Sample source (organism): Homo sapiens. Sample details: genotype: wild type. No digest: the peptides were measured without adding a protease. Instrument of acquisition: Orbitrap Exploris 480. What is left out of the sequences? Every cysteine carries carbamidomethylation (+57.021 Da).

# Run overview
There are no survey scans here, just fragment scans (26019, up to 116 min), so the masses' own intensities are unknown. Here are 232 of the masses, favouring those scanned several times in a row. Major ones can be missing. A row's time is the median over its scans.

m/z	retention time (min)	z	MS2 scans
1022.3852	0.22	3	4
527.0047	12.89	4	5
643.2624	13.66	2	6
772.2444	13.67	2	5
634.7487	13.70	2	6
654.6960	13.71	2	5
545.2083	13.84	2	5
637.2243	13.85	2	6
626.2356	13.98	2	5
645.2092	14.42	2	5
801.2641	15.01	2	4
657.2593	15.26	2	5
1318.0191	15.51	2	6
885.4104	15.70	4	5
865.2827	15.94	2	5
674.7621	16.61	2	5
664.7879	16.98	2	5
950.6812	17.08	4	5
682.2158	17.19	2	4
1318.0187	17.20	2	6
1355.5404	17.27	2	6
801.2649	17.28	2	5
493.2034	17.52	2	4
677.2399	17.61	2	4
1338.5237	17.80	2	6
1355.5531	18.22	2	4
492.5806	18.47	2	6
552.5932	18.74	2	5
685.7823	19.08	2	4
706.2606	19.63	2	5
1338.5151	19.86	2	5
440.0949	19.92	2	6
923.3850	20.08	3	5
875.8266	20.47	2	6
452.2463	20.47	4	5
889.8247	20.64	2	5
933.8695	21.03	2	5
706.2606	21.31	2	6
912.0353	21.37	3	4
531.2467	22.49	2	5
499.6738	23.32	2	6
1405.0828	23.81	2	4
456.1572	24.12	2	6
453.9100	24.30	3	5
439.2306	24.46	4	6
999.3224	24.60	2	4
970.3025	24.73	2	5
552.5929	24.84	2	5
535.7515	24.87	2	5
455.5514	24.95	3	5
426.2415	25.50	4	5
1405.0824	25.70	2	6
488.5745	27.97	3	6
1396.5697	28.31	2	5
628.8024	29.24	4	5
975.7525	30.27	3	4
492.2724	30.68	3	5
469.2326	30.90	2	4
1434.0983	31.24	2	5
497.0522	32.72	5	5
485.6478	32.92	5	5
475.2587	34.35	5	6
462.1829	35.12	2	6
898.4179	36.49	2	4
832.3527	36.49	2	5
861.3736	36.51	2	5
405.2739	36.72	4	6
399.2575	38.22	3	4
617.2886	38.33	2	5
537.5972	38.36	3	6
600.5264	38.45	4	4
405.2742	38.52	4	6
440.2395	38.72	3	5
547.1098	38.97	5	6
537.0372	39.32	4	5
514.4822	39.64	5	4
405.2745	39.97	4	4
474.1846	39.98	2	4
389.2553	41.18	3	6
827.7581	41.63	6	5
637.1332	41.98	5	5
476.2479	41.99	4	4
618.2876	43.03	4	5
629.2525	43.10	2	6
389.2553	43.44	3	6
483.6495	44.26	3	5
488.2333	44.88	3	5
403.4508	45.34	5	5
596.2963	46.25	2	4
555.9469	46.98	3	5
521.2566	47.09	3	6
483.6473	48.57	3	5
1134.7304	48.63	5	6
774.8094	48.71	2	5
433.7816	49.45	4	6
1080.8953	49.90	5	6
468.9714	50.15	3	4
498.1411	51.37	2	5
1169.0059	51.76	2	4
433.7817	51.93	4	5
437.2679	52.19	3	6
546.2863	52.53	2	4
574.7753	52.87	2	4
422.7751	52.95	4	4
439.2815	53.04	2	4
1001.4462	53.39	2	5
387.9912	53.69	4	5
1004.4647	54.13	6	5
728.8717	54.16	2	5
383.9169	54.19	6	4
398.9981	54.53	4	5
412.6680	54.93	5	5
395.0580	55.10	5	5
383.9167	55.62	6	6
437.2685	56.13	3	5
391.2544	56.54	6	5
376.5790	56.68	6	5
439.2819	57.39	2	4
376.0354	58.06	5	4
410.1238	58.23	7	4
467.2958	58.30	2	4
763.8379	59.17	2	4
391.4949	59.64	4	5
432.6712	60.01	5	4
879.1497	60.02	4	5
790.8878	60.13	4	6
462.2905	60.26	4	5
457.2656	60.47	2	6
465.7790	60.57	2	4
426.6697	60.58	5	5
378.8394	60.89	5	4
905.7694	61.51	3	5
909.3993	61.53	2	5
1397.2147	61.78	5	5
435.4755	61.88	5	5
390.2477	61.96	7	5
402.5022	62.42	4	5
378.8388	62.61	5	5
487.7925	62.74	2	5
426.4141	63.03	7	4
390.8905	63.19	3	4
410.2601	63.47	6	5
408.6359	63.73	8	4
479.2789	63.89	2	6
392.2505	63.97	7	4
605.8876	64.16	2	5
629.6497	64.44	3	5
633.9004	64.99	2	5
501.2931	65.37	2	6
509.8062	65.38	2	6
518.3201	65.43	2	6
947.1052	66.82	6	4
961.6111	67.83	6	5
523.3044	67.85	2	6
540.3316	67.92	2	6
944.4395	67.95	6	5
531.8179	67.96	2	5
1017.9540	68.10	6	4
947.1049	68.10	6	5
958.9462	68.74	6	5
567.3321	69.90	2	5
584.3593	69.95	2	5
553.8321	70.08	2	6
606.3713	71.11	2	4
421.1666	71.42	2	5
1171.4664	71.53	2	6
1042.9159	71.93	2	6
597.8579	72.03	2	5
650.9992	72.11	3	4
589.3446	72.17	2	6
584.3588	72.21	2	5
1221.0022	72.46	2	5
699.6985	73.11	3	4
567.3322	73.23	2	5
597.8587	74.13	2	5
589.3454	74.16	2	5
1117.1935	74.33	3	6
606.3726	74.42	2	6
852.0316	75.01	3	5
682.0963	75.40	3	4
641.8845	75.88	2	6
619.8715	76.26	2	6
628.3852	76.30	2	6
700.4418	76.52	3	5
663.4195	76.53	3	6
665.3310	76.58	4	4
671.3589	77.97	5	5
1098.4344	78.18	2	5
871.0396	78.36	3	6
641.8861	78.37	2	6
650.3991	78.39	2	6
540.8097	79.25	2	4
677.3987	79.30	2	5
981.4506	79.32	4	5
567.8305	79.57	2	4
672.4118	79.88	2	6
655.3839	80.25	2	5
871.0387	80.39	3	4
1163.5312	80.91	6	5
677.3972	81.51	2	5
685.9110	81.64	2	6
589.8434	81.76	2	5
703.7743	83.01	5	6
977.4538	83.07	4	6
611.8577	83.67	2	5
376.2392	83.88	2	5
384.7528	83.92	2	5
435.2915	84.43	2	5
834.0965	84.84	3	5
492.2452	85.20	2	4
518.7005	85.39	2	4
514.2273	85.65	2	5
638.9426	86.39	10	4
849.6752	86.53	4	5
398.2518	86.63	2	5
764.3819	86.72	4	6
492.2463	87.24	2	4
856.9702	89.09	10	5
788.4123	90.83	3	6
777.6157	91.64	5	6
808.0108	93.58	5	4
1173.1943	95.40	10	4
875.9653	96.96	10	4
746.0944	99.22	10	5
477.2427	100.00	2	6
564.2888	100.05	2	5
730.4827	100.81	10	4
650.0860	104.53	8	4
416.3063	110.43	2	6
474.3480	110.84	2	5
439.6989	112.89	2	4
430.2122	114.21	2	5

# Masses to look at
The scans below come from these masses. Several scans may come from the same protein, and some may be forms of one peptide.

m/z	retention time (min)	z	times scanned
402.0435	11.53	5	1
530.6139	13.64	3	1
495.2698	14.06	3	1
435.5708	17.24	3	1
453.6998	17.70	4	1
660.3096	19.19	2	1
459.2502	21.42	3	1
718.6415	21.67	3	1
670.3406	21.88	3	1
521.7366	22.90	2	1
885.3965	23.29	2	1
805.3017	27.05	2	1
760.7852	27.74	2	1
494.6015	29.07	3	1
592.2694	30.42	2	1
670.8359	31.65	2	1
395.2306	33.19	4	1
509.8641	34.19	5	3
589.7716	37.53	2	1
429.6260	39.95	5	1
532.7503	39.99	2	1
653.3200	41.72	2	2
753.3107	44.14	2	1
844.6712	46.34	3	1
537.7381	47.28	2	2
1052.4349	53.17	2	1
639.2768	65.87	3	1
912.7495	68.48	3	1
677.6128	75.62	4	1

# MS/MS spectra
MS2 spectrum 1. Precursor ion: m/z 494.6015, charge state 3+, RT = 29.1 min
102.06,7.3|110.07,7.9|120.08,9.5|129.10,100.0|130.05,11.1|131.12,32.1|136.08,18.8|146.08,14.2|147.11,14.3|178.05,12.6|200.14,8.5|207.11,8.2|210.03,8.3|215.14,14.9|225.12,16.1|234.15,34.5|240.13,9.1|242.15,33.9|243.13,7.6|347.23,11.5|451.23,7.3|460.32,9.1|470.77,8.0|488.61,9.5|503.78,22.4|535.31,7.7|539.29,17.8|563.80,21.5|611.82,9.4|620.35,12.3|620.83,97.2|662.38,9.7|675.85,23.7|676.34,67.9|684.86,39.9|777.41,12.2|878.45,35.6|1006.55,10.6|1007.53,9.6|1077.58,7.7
Proposed peptide: IQYAKTDSDIISK (0.99)
From: U2 small nuclear ribonucleoprotein B'' (SNRPB2, P08579)
Peak assignments:
147.11  y1 +K
234.15  y2 +S
347.23  y3 +I
460.32  y4 +I
662.38  y6 +SD
777.41  y7 +D
878.45  y8 +T
1006.55  y9 +K
503.78  y9++
1077.58  y10 +A
539.29  y10++
620.83  y11++ +Y
684.86  y12++ +Q
242.15  b2 +IQ
129.10  y1-H2O
611.82  y11-H2O++
675.85  y12-H2O++
676.34  y12-NH3++
225.12  b2-NH3
200.14  internal AK
136.08  Y immonium

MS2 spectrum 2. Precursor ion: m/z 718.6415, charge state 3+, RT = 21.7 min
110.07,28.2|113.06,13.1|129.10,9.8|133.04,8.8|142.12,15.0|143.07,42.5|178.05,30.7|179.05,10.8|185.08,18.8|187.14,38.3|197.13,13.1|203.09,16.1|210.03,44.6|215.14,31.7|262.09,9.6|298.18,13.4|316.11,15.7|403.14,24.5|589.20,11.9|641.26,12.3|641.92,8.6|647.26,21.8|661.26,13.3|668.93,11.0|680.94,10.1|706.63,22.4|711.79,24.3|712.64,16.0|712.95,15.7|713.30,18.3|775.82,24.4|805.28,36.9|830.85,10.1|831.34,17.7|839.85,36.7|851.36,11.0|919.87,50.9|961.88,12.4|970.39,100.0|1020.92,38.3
Proposed peptide: LTTCQQTCRSLSEADSHC (0.99)
From: Mucin-2 (MUC2, Q02817)
Peak assignments:
179.05  y1 +C
316.11  y2 +H
403.14  y3 +S
589.20  y5 +AD
805.28  y7 +SE
661.26  y11++
711.79  y12++ +T
775.82  y13++ +Q
839.85  y14++ +Q
919.87  y15++ +C
970.39  y16++ +T
647.26  y16+++
1020.92  y17++ +T
680.94  y17+++
215.14  b2 +LT
831.34  y14-NH3++
961.88  y16-NH3++
197.13  b2-H2O
298.18  b3-H2O
187.14  a2
712.64  parent-H2O+++
262.09  internal TC
110.07  H immonium
133.04  C(cam) immonium

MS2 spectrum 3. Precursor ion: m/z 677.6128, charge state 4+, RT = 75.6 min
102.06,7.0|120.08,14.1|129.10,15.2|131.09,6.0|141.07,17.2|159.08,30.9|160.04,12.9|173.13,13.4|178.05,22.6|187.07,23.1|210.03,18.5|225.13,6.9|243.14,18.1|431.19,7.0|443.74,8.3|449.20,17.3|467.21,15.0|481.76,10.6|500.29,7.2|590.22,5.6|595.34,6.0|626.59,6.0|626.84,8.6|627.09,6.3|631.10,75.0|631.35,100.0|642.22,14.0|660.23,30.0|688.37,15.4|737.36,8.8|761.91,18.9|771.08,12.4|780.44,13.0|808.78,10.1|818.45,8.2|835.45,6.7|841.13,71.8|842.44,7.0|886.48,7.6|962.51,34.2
Proposed peptide: GEPLGRVSFELFADKVPKTAENFR (0.90)
From: Peptidyl-prolyl cis-trans isomerase A (PPIA, P62937)
Peak assignments:
737.36  y6
962.51  y8 +PK
481.76  y8++
595.34  y10++ +KV
688.37  y12++ +AD
761.91  y13++ +F
818.45  y14++ +L
771.08  y20+++
808.78  y21+++ +L
841.13  y22+++ +P
631.10  y22++++
187.07  b2 +GE
159.08  a2
102.06  E immonium
120.08  F immonium
631.35  y22++++ iso1

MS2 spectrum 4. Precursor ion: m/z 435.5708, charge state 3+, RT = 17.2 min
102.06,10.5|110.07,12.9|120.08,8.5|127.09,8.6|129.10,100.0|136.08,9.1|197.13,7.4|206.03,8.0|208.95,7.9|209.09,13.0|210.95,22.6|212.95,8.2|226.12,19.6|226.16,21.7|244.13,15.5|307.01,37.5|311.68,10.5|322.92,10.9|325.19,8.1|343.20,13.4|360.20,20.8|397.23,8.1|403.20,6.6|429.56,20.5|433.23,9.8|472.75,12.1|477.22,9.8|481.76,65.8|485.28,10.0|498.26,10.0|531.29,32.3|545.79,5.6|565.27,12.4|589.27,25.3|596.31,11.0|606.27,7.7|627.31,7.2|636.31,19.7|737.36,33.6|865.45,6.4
Proposed peptide: DKVPKTAENFR (0.99)
From: Peptidyl-prolyl cis-trans isomerase A (PPIA, P62937)
Peak assignments:
565.27  y4
636.31  y5 +A
737.36  y6 +T
865.45  y7 +K
433.23  y7++
481.76  y8++ +P
531.29  y9++ +V
397.23  y10+++ +K
244.13  b2 +DK
343.20  b3 +V
472.75  y8-H2O++
226.12  b2-H2O
325.19  b3-H2O
429.56  parent-H2O+++
197.13  internal VP
226.16  internal PK
102.06  E immonium
120.08  F immonium

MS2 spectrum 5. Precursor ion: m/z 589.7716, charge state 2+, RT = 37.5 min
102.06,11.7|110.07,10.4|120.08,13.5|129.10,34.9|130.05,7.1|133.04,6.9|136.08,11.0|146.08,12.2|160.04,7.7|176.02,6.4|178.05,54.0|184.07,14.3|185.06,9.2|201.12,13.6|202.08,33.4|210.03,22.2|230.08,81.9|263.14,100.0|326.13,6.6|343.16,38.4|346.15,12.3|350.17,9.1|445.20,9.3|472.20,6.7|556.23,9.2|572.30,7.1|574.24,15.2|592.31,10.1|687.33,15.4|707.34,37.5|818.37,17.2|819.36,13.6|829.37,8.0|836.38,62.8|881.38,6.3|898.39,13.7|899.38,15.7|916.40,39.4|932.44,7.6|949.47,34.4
Proposed peptide: NDLEDKNSPF (0.99)
From: FXYD domain-containing ion transport regulator 3 (FXYD3, Q14802)
Peak assignments:
263.14  y2 +PF
350.17  y3 +S
592.31  y5 +KN
707.34  y6 +D
836.38  y7 +E
949.47  y8 +L
230.08  b2 +ND
343.16  b3 +L
472.20  b4 +E
829.37  b7 +DKN
916.40  b8 +S
818.37  y7-H2O
819.36  y7-NH3
932.44  y8-NH3
326.13  b3-NH3
898.39  b8-H2O
899.38  b8-NH3
202.08  a2
445.20  internal DKNS
102.06  E immonium
120.08  F immonium

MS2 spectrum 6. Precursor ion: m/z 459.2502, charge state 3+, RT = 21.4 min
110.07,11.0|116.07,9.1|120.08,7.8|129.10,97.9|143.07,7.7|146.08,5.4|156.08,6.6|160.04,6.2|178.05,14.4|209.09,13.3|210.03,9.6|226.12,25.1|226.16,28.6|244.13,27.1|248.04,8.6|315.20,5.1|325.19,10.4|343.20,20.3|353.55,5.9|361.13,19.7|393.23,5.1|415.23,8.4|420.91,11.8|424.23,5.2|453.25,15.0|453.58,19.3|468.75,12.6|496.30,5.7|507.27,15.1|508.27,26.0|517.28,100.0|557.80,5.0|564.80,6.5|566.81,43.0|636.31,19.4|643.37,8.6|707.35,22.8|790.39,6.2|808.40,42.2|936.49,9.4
Relative to scan 4, the neutral mass is about 71.04 Da heavier. Recurring here: scan 4's b2 and b3. Moved by the same mass, divided by the ion's charge: scan 4's y4 to 636.31 (y5 here), y5 to 707.35 (y6 here), y6 to 808.40 (y7 here), y7 to 936.49 (y8 here), y7++ to 468.75 (y8++ here).
Proposed peptide: DKVPKTAENFRA (0.99)
From: Peptidyl-prolyl cis-trans isomerase A (PPIA, P62937)
Peak assignments:
393.23  y3 +FRA
507.27  y4 +N
636.31  y5 +E
707.35  y6 +A
808.40  y7 +T
936.49  y8 +K
468.75  y8++
517.28  y9++ +P
566.81  y10++ +V
420.91  y11+++ +K
244.13  b2 +DK
343.20  b3 +V
790.39  y7-H2O
508.27  y9-H2O++
557.80  y10-H2O++
226.12  b2-H2O
325.19  b3-H2O
315.20  a3
453.25  parent-H2O+++
453.58  parent-NH3+++
226.16  internal PK
120.08  F immonium

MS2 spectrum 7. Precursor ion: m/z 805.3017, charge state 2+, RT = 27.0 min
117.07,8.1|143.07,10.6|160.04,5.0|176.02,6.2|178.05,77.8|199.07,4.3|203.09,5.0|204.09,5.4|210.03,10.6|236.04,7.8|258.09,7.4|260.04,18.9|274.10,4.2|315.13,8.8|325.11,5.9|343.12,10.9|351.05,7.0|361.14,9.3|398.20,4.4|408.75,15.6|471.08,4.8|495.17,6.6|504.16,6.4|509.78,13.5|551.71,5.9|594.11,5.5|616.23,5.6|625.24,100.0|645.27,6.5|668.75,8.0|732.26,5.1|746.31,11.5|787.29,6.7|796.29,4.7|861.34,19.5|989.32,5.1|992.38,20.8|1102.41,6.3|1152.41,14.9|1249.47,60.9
Proposed peptide: ESGSPCMDTCSHLE (0.99)
From: Mucin-2 (MUC2, Q02817)
Peak assignments:
398.20  y3 +HLE
645.27  y5 +CS
746.31  y6 +T
861.34  y7 +D
992.38  y8 +M
1152.41  y9 +C
1249.47  y10 +P
625.24  y10++
668.75  y11++ +S
274.10  b3 +ESG
361.14  b4 +S
616.23  y10-H2O++
199.07  b2-H2O
343.12  b4-H2O
796.29  parent-H2O++
258.09  internal PC
504.16  internal PCMD

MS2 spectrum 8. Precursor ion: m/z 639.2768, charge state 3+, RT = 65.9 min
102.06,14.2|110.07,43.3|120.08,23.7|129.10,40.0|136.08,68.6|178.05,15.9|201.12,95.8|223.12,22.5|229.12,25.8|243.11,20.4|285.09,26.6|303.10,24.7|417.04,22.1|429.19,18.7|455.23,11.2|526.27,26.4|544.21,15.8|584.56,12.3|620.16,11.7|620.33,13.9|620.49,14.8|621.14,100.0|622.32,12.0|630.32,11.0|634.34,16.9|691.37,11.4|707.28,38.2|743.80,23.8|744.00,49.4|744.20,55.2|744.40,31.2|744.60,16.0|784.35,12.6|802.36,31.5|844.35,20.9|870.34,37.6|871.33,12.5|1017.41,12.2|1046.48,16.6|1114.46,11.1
Proposed peptide: DLEDKNSPFYYDWHS (0.99)
From: FXYD domain-containing ion transport regulator 3 (FXYD3, Q14802)
Peak assignments:
243.11  y2 +HS
429.19  y3 +W
544.21  y4 +D
707.28  y5 +Y
870.34  y6 +Y
1017.41  y7 +F
1114.46  y8 +P
844.35  y13++
229.12  b2 +DL
802.36  b7
1046.48  b9 +PF
784.35  b7-H2O
201.12  a2
102.06  E immonium
110.07  H immonium
120.08  F immonium
136.08  Y immonium

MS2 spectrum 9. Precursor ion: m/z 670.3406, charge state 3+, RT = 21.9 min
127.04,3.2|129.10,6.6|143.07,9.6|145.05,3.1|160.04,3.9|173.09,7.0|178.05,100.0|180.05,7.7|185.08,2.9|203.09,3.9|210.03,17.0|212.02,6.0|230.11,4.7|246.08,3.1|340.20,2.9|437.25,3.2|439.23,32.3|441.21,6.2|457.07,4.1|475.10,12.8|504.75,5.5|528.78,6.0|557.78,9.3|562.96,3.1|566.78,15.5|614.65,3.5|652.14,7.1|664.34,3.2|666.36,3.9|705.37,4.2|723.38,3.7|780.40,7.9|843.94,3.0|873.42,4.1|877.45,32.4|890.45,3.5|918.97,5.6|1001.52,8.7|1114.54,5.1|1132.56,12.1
Proposed peptide: (pyro)-QGPGPGGPKGGKMPGGPKPGGGPG (0.90)
From: Splicing factor, proline- and glutamine-rich (SFPQ, P23246)
Peak assignments:
173.09  y2 +PG
230.11  y3 +G
441.21  y6 +PGG
666.36  y8 +PK
723.38  y9 +G
780.40  y10 +G
877.45  y11 +P
439.23  y11++
504.75  y12++ +M
843.94  y20++
873.42  b11
1001.52  b12 +K
1132.56  b13 +M
566.78  b13++
890.45  b21++
918.97  b22++ +G
1114.54  b13-H2O
557.78  b13-H2O++
664.34  parent-H2O+++
340.20  internal GGPK
437.25  internal PGGPK

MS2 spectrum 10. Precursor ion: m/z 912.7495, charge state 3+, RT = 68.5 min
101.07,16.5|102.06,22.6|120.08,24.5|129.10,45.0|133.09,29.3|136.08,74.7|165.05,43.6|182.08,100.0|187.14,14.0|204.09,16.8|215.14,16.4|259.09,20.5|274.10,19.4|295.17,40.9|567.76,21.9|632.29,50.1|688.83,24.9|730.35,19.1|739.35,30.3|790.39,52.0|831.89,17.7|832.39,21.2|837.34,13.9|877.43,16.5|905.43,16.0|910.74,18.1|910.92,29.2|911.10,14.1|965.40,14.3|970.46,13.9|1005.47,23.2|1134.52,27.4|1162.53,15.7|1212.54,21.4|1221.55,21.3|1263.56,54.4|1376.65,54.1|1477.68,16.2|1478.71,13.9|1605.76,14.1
Proposed peptide: GVENRAYSQEEITQGFEETGDTLY (0.99)
From: Retinoic acid-induced protein 3 (GPRC5A, Q8NFJ5)
Peak assignments:
182.08  y1 +Y
295.17  y2 +L
790.39  b7
877.43  b8 +S
1005.47  b9 +Q
1134.52  b10 +E
567.76  b10++
1263.56  b11 +E
632.29  b11++
1376.65  b12 +I
688.83  b12++
1477.68  b13 +T
739.35  b13++
1605.76  b14 +Q
831.89  b15++ +G
905.43  b16++ +F
1221.55  b22++
730.35  b13-H2O++
1212.54  b22-H2O++
129.10  a2
187.14  internal IT-CO
215.14  internal IT
259.09  internal EE
274.10  internal TGD
101.07  Q immonium
102.06  E immonium
120.08  F immonium
136.08  Y immonium
832.39  b15++ iso1

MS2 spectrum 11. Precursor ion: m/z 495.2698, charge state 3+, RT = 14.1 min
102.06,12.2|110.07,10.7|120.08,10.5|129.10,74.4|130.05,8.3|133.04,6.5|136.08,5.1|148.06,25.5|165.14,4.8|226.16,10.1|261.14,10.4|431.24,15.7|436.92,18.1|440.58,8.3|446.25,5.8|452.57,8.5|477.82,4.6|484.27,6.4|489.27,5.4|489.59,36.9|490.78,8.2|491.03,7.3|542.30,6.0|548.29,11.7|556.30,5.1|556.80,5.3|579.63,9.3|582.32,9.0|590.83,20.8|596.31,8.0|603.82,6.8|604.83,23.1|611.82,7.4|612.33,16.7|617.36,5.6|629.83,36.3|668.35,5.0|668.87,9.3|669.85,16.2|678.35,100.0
Proposed peptide: KPPKVQEKCQLE (0.90)
From: Alpha-actinin-1 (ACTN1, P12814) (or a close relative)
Peak assignments:
148.06  y1 +E
261.14  y2 +L
629.83  y10++
678.35  y11++ +P
452.57  y11+++
226.16  b2 +KP
612.33  b10++
668.87  b11++ +L
130.05  y1-H2O
669.85  y11-NH3++
603.82  b10-NH3++
489.27  parent-H2O+++
489.59  parent-NH3+++
102.06  E immonium
133.04  C(cam) immonium

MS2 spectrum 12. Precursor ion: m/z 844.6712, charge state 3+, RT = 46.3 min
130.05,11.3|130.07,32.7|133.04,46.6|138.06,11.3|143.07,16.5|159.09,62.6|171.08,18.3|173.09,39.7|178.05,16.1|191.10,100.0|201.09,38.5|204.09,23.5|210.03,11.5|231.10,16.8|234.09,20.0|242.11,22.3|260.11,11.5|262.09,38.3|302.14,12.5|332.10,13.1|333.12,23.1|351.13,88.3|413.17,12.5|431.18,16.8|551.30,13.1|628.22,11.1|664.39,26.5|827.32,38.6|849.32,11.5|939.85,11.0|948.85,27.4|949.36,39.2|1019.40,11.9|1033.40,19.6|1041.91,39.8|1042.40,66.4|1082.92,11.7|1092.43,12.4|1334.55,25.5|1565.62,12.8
Proposed peptide: AETEVDCNRCVCACGNWVCTA (0.90)
From: Follistatin-related protein 1 (FSTL1, Q12841)
Peak assignments:
191.10  y2 +TA
351.13  y3 +C
201.09  b2 +AE
302.14  b3 +T
431.18  b4 +E
1334.55  b11
1565.62  b13 +CA
948.85  b16++ +CGN
1041.91  b17++ +W
333.12  y3-H2O
949.36  y8-H2O
1042.40  y17-H2O++
413.17  b4-H2O
939.85  b16-H2O++
1082.92  b18-NH3++
173.09  a2
231.10  internal ET
234.09  internal CT-CO
260.11  internal CV
262.09  internal CT
332.10  internal CGN
133.04  C(cam) immonium
159.09  W immonium

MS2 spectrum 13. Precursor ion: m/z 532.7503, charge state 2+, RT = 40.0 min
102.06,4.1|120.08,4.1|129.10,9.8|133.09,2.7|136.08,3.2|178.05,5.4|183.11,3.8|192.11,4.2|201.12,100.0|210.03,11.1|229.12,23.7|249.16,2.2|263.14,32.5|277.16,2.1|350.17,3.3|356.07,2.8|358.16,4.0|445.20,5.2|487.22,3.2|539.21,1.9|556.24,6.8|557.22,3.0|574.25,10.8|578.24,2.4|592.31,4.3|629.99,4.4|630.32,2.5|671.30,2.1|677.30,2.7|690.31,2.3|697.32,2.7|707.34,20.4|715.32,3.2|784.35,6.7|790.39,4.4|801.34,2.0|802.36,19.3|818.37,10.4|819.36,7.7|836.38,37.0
Relative to scan 5, this peptide measures about 114.04 Da lighter. The peaks in common include that scan's y2, y3, y5, y6 and y7. Shifted by that mass: that scan's b3 to 229.12 (b2 here), b4 to 358.16 (b3 here), b7 to 715.32 (b6 here), b8 to 802.36 (b7 here).
Proposed peptide: DLEDKNSPF (0.99)
From: FXYD domain-containing ion transport regulator 3 (FXYD3, Q14802)
Peak assignments:
263.14  y2 +PF
350.17  y3 +S
592.31  y5 +KN
707.34  y6 +D
836.38  y7 +E
229.12  b2 +DL
358.16  b3 +E
715.32  b6 +DKN
802.36  b7 +S
690.31  y6-NH3
818.37  y7-H2O
819.36  y7-NH3
697.32  b6-H2O
784.35  b7-H2O
201.12  a2
445.20  internal DKNS
487.22  internal EDKN
102.06  E immonium
120.08  F immonium

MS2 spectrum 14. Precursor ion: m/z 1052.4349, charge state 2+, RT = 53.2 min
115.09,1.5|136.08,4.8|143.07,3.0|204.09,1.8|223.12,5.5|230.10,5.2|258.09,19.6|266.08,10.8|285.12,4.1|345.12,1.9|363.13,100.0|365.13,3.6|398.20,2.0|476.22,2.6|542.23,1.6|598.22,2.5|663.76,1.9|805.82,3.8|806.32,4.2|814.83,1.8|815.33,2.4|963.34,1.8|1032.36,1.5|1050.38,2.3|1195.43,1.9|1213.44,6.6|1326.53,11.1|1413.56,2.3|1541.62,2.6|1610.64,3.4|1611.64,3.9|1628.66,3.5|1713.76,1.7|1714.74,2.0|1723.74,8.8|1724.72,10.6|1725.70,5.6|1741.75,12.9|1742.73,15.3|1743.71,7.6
Proposed peptide: HFAADCCTSYISQSIPCS (0.99)
From: C-C motif chemokine 15 (CCL15, Q16663)
Peak assignments:
266.08  y2 +CS
363.13  y3 +P
476.22  y4 +I
542.23  b5
963.34  b8 +CCT
1050.38  b9 +S
1213.44  b10 +Y
1326.53  b11 +I
663.76  b11++
1413.56  b12 +S
1541.62  b13 +Q
1628.66  b14 +S
814.83  b14++
1741.75  b15 +I
345.12  y3-H2O
1032.36  b9-H2O
1195.43  b10-H2O
598.22  b10-H2O++
1610.64  b14-H2O
1611.64  b14-NH3
805.82  b14-H2O++
806.32  b14-NH3++
1723.74  b15-H2O
1724.72  b15-NH3
230.10  internal PC-CO
258.09  internal PC
136.08  Y immonium
815.33  b14++ iso1

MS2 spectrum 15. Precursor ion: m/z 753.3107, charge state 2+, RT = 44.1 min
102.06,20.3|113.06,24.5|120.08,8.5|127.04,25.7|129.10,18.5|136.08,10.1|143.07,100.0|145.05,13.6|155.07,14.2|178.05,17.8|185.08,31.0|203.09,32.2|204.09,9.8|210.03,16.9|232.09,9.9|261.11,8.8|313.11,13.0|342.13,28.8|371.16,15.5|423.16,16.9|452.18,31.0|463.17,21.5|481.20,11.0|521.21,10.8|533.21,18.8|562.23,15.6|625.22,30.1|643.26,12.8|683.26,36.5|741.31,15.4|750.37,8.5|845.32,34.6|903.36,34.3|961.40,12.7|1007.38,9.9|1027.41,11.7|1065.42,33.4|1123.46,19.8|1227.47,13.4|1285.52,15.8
Proposed peptide: no reliable match

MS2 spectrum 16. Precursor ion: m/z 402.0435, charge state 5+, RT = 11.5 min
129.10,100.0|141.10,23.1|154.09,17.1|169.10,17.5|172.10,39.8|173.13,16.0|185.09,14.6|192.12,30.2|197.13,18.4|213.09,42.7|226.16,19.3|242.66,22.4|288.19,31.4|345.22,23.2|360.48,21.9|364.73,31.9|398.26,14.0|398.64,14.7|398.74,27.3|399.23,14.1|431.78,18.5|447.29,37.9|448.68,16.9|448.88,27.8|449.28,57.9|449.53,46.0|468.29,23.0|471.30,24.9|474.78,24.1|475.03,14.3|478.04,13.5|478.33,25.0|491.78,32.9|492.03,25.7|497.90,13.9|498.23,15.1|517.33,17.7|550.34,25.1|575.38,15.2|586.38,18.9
Proposed peptide: PDPAKSAPAPKKGSKKAVTK (0.60); another sequence or form (0.40)
From: Histone H2B type 1-H (H2BC9, Q93079) (or a close relative), if the peptide is right
Peak assignments:
586.38  y11++
447.29  y13+++ +PA
213.09  b2 +PD
129.10  y1-H2O
185.09  a2
398.64  parent-NH3^5

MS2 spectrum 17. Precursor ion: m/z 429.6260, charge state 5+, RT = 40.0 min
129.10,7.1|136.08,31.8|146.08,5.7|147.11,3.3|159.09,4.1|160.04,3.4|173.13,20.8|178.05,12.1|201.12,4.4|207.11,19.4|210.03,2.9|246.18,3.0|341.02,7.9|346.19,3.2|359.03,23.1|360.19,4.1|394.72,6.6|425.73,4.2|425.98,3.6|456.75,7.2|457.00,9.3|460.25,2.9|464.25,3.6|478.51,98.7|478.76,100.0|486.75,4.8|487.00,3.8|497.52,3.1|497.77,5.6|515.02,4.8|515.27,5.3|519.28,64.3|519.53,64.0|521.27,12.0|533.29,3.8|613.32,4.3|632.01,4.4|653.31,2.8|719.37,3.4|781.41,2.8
Proposed peptide: SIPRAHAWPSPYKDYEVK (0.90)
From: Retinoic acid-induced protein 3 (GPRC5A, Q8NFJ5)
Peak assignments:
147.11  y1 +K
246.18  y2 +V
653.31  y5 +DYE
781.41  y6 +K
521.27  y8++ +PY
613.32  y10++ +PS
201.12  b2 +SI
460.25  b8++
129.10  y1-H2O
173.13  a2
136.08  Y immonium
159.09  W immonium

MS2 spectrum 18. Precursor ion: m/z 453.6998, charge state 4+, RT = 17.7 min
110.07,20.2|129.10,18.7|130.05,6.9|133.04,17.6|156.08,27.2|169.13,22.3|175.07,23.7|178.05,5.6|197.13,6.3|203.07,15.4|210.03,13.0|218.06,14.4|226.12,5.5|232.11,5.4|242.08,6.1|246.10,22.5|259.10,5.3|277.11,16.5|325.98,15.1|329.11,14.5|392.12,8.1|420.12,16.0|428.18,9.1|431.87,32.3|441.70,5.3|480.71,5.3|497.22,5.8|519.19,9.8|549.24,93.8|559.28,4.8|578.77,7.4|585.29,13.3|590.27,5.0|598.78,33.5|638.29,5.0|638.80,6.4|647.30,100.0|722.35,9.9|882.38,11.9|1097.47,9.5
Proposed peptide: DSGCVPVSQCHCRLH (0.99)
From: Mucin-2 (MUC2, Q02817)
Peak assignments:
156.08  y1 +H
585.29  y4 +CRL
722.35  y5 +H
882.38  y6 +C
441.70  y6++
1097.47  y8 +SQ
549.24  y8++
598.78  y9++ +V
647.30  y10++ +P
431.87  y10+++
203.07  b2 +DS
420.12  b4 +GC
519.19  b5 +V
497.22  y7-NH3++
638.29  y10-H2O++
242.08  b3-H2O
175.07  a2
392.12  a4
169.13  internal VP-CO
197.13  internal VP
218.06  internal GC
110.07  H immonium
133.04  C(cam) immonium
638.80  y10-H2O++ iso1

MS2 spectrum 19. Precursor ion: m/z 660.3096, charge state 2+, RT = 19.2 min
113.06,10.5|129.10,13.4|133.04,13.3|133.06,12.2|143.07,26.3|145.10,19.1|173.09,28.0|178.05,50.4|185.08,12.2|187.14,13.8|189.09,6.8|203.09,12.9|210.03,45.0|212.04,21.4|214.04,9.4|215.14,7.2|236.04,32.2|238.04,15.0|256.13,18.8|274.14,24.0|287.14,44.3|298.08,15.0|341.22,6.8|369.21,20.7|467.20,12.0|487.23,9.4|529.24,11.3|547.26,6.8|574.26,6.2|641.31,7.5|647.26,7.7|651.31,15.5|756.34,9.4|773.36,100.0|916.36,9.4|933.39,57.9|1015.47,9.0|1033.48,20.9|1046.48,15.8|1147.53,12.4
Proposed peptide: TATLCPKTCPGN (0.99)
From: Mucin-2 (MUC2, Q02817)
Peak assignments:
133.06  y1 +N
287.14  y3 +PG
773.36  y7
933.39  y8 +C
467.20  y8++
1046.48  y9 +L
1147.53  y10 +T
574.26  y10++
173.09  b2 +TA
274.14  b3 +T
547.26  b5 +LC
1033.48  b9
756.34  y7-NH3
916.36  y8-NH3
256.13  b3-H2O
369.21  b4-H2O
529.24  b5-H2O
1015.47  b9-H2O
145.10  a2
651.31  parent-H2O++
187.14  internal TL-CO
215.14  internal TL
487.23  internal CPKT
641.31  internal PKTCPG
133.04  C(cam) immonium

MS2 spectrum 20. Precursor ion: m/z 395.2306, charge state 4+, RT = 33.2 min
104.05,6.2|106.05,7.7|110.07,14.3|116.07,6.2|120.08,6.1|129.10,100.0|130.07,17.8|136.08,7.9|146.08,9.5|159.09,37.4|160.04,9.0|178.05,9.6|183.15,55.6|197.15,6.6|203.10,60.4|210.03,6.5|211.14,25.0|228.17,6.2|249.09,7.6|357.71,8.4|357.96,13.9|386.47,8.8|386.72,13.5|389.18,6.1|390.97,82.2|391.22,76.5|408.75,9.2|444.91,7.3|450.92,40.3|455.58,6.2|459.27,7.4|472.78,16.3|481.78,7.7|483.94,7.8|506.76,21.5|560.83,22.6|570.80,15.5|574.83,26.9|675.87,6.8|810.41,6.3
Proposed peptide: KVPIKMQVKHWPS (0.99)
From: Proline-rich acidic protein 1 (PRAP1, Q96NZ9)
Peak assignments:
106.05  y1 +S
203.10  y2 +P
389.18  y3 +W
506.76  y8++
570.80  y9++ +K
675.87  y11++ +PI
450.92  y11+++
483.94  y12+++ +V
228.17  b2 +KV
459.27  b11+++
211.14  b2-NH3
390.97  parent-NH3++++
104.05  M immonium
110.07  H immonium
159.09  W immonium
391.22  parent-NH3++++ iso1

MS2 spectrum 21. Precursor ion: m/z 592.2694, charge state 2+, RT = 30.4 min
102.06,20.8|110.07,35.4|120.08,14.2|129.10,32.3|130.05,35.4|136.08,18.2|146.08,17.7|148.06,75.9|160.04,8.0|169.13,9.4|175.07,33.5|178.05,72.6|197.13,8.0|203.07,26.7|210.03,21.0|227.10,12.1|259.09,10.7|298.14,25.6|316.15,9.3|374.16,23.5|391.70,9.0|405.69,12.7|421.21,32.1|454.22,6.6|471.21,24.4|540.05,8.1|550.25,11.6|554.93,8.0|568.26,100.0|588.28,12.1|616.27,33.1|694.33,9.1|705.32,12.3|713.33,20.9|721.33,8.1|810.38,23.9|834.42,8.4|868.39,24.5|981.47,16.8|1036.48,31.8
Proposed peptide: DSLYHPPPEE (0.99)
From: Proline-rich acidic protein 1 (PRAP1, Q96NZ9)
Peak assignments:
148.06  y1 +E
374.16  y3 +PE
471.21  y4 +P
568.26  y5 +P
705.32  y6 +H
868.39  y7 +Y
981.47  y8 +L
203.07  b2 +DS
316.15  b3 +L
616.27  b5 +YH
713.33  b6 +P
810.38  b7 +P
405.69  b7++
454.22  b8++ +P
1036.48  b9 +E
130.05  y1-H2O
259.09  y2-H2O
550.25  y5-H2O
298.14  b3-H2O
175.07  a2
588.28  a5
227.10  internal PE
421.21  internal PPPE
102.06  E immonium
110.07  H immonium
136.08  Y immonium

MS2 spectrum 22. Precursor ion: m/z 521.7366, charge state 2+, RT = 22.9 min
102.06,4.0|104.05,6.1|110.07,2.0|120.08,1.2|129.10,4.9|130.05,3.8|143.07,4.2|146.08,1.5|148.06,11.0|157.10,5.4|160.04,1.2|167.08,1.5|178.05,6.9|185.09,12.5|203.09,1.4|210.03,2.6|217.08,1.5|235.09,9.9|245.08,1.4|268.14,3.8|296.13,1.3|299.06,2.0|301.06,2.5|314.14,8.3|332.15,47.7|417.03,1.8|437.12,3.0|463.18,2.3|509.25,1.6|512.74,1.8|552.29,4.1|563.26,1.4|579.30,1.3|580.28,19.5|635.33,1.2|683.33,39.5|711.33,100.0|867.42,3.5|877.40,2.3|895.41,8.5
Proposed peptide: (pyro)-QRPSGAMPSE (0.99)
From: Noggin (NOG, Q13253)
Peak assignments:
148.06  y1 +E
235.09  y2 +S
332.15  y3 +P
463.18  y4 +M
268.14  b2 +(pyro)-QR
509.25  b5 +PSG
580.28  b6 +A
711.33  b7 +M
895.41  b9 +PS
130.05  y1-H2O
217.08  y2-H2O
314.14  y3-H2O
563.26  b6-NH3
877.40  b9-H2O
552.29  a6
683.33  a7
512.74  parent-H2O++
157.10  internal PS-CO
167.08  internal PS-H2O
185.09  internal PS
102.06  E immonium
104.05  M immonium

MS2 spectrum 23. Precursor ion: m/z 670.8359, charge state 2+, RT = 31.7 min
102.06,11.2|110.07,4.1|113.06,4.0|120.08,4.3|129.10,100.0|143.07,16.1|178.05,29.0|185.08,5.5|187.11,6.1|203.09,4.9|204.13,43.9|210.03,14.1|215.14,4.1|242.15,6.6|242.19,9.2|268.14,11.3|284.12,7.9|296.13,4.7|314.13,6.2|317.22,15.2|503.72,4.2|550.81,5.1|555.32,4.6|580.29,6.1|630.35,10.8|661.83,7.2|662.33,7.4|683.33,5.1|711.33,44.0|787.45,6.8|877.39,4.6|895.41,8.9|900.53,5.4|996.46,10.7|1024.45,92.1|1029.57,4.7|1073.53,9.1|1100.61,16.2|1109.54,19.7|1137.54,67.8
Compared with scan 22, this peptide measures about 298.20 Da heavier. The peaks in common include scan 22's b2, b6, b7 and b9. Moved by the same mass: that scan's y3 to 630.35 (y6 here).
Proposed peptide: (pyro)-QRPSGAMPSEIKG (0.99)
From: Noggin (NOG, Q13253)
Peak assignments:
204.13  y2 +KG
317.22  y3 +I
630.35  y6 +PSE
1073.53  y11
268.14  b2 +(pyro)-QR
580.29  b6
711.33  b7 +M
895.41  b9 +PS
1024.45  b10 +E
1137.54  b11 +I
187.11  y2-NH3
877.39  b9-H2O
503.72  b10-H2O++
683.33  a7
996.46  a10
1109.54  a11
661.83  parent-H2O++
662.33  parent-NH3++
242.19  internal IK
296.13  internal PSE-H2O
314.13  internal PSE
555.32  internal PSEIK
102.06  E immonium

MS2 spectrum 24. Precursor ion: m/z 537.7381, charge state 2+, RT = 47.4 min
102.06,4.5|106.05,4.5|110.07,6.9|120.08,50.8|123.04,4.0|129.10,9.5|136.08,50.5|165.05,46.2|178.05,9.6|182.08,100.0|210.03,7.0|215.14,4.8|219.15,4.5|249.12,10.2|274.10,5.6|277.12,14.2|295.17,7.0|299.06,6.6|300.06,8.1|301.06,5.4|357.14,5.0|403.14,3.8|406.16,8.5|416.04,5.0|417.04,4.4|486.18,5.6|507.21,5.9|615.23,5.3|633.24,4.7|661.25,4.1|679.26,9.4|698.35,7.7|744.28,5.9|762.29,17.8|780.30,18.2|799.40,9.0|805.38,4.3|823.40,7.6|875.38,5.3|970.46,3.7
Proposed peptide: FEETGDTLY (0.99)
From: Retinoic acid-induced protein 3 (GPRC5A, Q8NFJ5)
Peak assignments:
182.08  y1 +Y
295.17  y2 +L
277.12  b2 +FE
406.16  b3 +E
507.21  b4 +T
679.26  b6 +GD
780.30  b7 +T
661.25  b6-H2O
762.29  b7-H2O
875.38  b8-H2O
249.12  a2
215.14  internal TL
274.10  internal TGD
102.06  E immonium
120.08  F immonium
136.08  Y immonium

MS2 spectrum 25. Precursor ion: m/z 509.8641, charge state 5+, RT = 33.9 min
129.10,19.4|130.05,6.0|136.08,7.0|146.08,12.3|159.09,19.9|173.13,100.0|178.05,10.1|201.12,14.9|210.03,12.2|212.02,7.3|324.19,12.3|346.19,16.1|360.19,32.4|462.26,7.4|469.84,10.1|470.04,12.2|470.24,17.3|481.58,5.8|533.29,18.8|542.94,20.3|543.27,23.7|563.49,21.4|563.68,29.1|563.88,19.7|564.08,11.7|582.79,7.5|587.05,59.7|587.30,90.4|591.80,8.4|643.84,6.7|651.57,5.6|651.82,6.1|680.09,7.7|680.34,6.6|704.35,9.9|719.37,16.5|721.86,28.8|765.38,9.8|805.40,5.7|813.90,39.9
Compared with scan 17, this peptide measures about 401.19 Da heavier. Recurring here: scan 17's b2. Moved by the same mass, divided by the ion's charge: scan 17's y8++ to 721.86 (y12++ here), y10++ to 813.90 (y14++ here).
Proposed peptide: SIPRAHAWPSPYKDYEVKKEGS (0.90)
From: Retinoic acid-induced protein 3 (GPRC5A, Q8NFJ5)
Peak assignments:
324.19  y6++
470.24  y8++ +YE
591.80  y10++ +KD
721.86  y12++ +PY
481.58  y12+++
765.38  y13++ +S
813.90  y14++ +P
542.94  y14+++
469.84  y20^5
201.12  b2 +SI
582.79  y10-H2O++
805.40  y14-NH3++
173.13  a2
462.26  internal PRAH
533.29  internal PRAHA
719.37  internal PRAHAW
136.08  Y immonium
159.09  W immonium
470.04  y20^5 iso1
543.27  y14+++ iso1

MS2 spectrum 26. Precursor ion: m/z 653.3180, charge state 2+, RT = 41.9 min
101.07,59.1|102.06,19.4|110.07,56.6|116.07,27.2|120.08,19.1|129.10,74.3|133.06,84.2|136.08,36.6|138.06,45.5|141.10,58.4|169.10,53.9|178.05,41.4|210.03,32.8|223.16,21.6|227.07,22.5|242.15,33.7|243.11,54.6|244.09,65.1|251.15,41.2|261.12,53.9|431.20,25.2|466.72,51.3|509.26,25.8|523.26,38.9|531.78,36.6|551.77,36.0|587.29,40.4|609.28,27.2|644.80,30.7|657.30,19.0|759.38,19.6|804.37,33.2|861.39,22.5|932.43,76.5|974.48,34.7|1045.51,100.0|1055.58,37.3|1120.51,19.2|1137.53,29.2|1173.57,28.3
Proposed peptide: APYSTHFQLQN (0.99)
From: Retinoic acid-induced protein 3 (GPRC5A, Q8NFJ5)
Peak assignments:
133.06  y1 +N
261.12  y2 +Q
974.48  y8
1137.53  y9 +Y
169.10  b2 +AP
657.30  b6
804.37  b7 +F
932.43  b8 +Q
466.72  b8++
1045.51  b9 +L
523.26  b9++
1173.57  b10 +Q
587.29  b10++
243.11  y2-H2O
244.09  y2-NH3
1120.51  y9-NH3
609.28  y10-NH3++
141.10  a2
644.80  parent-NH3++
242.15  internal QL
101.07  Q immonium
110.07  H immonium
120.08  F immonium
136.08  Y immonium

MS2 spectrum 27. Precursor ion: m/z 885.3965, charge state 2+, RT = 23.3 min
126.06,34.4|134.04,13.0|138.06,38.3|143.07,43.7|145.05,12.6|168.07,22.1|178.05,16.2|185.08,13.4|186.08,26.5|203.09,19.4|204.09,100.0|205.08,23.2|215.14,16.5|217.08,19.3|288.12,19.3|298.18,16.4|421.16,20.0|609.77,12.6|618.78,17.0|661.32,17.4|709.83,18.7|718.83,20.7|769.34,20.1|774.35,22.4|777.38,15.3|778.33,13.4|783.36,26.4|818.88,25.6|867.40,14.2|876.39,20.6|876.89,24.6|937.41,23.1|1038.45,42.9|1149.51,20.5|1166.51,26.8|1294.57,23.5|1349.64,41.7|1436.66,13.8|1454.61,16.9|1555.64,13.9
Compared with scan 2, the neutral mass is about 384.12 Da lighter. The peaks in common include that scan's b2. Moved by the same mass, divided by the ion's charge: that scan's y5 to 205.08 (y2 here), y7 to 421.16 (y4 here), y16++ to 778.33 (y13++ here).
Proposed peptide: LTTCQQTCRSLSEAD (0.99)
From: Mucin-2 (MUC2, Q02817)
Peak assignments:
134.04  y1 +D
205.08  y2 +A
421.16  y4 +SE
777.38  y7 +RSL
937.41  y8 +C
1038.45  y9 +T
1166.51  y10 +Q
1294.57  y11 +Q
1454.61  y12 +C
1555.64  y13 +T
778.33  y13++
215.14  b2 +LT
1149.51  b9
618.78  b10++ +S
1349.64  b11 +L
1436.66  b12 +S
718.83  b12++
783.36  b13++ +E
818.88  b14++ +A
298.18  b3-H2O
609.77  b10-H2O++
709.83  b12-H2O++
774.35  b13-H2O++
876.39  parent-H2O++
876.89  parent-NH3++
217.08  internal SE
288.12  internal SEA

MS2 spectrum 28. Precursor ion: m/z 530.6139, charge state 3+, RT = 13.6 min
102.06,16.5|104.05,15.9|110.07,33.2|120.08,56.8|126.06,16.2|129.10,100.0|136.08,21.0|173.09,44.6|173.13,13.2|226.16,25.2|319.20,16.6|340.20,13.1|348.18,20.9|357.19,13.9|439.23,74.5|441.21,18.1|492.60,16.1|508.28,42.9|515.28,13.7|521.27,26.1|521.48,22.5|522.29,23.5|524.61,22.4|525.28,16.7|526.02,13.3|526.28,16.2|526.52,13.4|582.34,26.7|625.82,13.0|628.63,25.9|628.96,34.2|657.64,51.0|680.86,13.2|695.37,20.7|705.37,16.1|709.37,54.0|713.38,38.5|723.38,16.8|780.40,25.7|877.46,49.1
Compared with scan 9, the neutral mass is about 419.18 Da lighter. The peaks in common include scan 9's y2, y6, y9, y10, y11 and y11++. Moved by the same mass, divided by the ion's charge: scan 9's b12 to 582.34 (b7 here), b13 to 713.38 (b8 here), b13++ to 357.19 (b8++ here), b21++ to 680.86 (b16++ here), b22++ to 709.37 (b17++ here).
Proposed peptide: GGPKGGKMPGGPKPGGGPG (0.90)
From: Splicing factor, proline- and glutamine-rich (SFPQ, P23246)
Peak assignments:
173.09  y2 +PG
441.21  y6
723.38  y9 +GPK
780.40  y10 +G
877.46  y11 +P
439.23  y11++
625.82  y15++
492.60  y17+++ +PK
340.20  b4
582.34  b7 +GGK
713.38  b8 +M
357.19  b8++
680.86  b16++
709.37  b17++ +G
695.37  b8-H2O
348.18  b8-H2O++
524.61  parent-H2O+++
226.16  internal PK
104.05  M immonium

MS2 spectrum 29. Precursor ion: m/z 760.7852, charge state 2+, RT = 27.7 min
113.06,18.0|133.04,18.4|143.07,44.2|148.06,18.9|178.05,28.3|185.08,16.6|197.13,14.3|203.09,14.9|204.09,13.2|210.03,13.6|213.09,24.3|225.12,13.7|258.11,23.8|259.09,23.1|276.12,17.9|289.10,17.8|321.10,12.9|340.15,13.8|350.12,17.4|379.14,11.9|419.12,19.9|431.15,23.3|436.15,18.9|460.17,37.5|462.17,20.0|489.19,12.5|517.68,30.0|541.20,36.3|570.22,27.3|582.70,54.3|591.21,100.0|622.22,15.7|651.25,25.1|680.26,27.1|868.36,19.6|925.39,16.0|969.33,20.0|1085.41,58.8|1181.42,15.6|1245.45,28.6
Proposed peptide: (pyro)-QLDPDCRGCCQE (0.99)
From: Selenoprotein F (SELENOF, O60613)
Peak assignments:
148.06  y1 +E
276.12  y2 +Q
436.15  y3 +C
969.33  y7
1181.42  y9 +PD
591.21  y9++
225.12  b2 +(pyro)-QL
340.15  b3 +D
868.36  b7
925.39  b8 +G
1085.41  b9 +C
1245.45  b10 +C
258.11  y2-H2O
259.09  y2-NH3
419.12  y3-NH3
582.70  y9-NH3++
197.13  a2
213.09  internal DP
289.10  internal CQ
133.04  C(cam) immonium

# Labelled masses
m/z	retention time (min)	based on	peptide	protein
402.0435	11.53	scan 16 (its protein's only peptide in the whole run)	PDPAKSAPAPKKGSKKAVTK (uncertain)	H2BC9 (or a close relative), if the peptide is right (rests on one peptide)
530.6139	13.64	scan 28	GGPKGGKMPGGPKPGGGPG	SFPQ
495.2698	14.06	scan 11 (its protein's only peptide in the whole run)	KPPKVQEKCQLE	ACTN1 (or a close relative) (rests on one peptide)
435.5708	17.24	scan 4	DKVPKTAENFR	PPIA
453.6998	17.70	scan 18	DSGCVPVSQCHCRLH	MUC2
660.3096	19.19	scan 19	TATLCPKTCPGN	MUC2
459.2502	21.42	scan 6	DKVPKTAENFRA	PPIA
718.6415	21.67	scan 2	LTTCQQTCRSLSEADSHC	MUC2
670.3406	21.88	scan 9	(pyro)-QGPGPGGPKGGKMPGGPKPGGGPG	SFPQ
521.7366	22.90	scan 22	(pyro)-QRPSGAMPSE	NOG
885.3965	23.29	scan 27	LTTCQQTCRSLSEAD	MUC2
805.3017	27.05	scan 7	ESGSPCMDTCSHLE	MUC2
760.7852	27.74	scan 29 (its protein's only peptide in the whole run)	(pyro)-QLDPDCRGCCQE	SELENOF (rests on one peptide)
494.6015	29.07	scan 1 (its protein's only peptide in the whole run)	IQYAKTDSDIISK	SNRPB2 (rests on one peptide)
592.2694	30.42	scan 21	DSLYHPPPEE	PRAP1
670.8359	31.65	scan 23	(pyro)-QRPSGAMPSEIKG	NOG
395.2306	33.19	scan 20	KVPIKMQVKHWPS	PRAP1
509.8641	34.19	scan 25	SIPRAHAWPSPYKDYEVKKEGS	GPRC5A
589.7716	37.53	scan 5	NDLEDKNSPF	FXYD3
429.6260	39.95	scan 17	SIPRAHAWPSPYKDYEVK	GPRC5A
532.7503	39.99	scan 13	DLEDKNSPF	FXYD3
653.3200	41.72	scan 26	APYSTHFQLQN	GPRC5A
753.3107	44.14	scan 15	unknown	-
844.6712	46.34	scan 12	AETEVDCNRCVCACGNWVCTA	FSTL1
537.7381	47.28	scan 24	FEETGDTLY	GPRC5A
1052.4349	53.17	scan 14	HFAADCCTSYISQSIPCS	CCL15
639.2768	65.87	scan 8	DLEDKNSPFYYDWHS	FXYD3
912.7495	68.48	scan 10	GVENRAYSQEEITQGFEETGDTLY	GPRC5A
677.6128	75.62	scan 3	GEPLGRVSFELFADKVPKTAENFR	PPIA

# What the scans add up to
- Scans 2, 7, 18, 19 and 27: 5 peptides of Mucin-2 (MUC2, Q02817). These scans cover residues 287-298, 303-316, 342-356 and 671-688 of its 5289 residues.
- Scans 3, 4 and 6: 3 peptides of Peptidyl-prolyl cis-trans isomerase A (PPIA, P62937). These scans cover residues 14-38 of its 165 residues.
- Scans 5, 8 and 13: 3 peptides of FXYD domain-containing ion transport regulator 3 (FXYD3, Q14802). These scans cover residues 21-36 of its 87 residues.
- Scans 9 and 28: 2 peptides of Splicing factor, proline- and glutamine-rich (SFPQ, P23246). These scans cover residues 200-223 of its 707 residues.
- Scans 10, 17, 24, 25 and 26: 5 peptides of Retinoic acid-induced protein 3 (GPRC5A, Q8NFJ5). These scans cover residues 294-328 and 336-357 of its 357 residues.
- Scans 20 and 21: 2 peptides of Proline-rich acidic protein 1 (PRAP1, Q96NZ9). These scans cover residues 25-37 and 110-119 of its 151 residues.
- Scans 22 and 23: 2 peptides of Noggin (NOG, Q13253). These scans cover residues 110-122 of its 232 residues.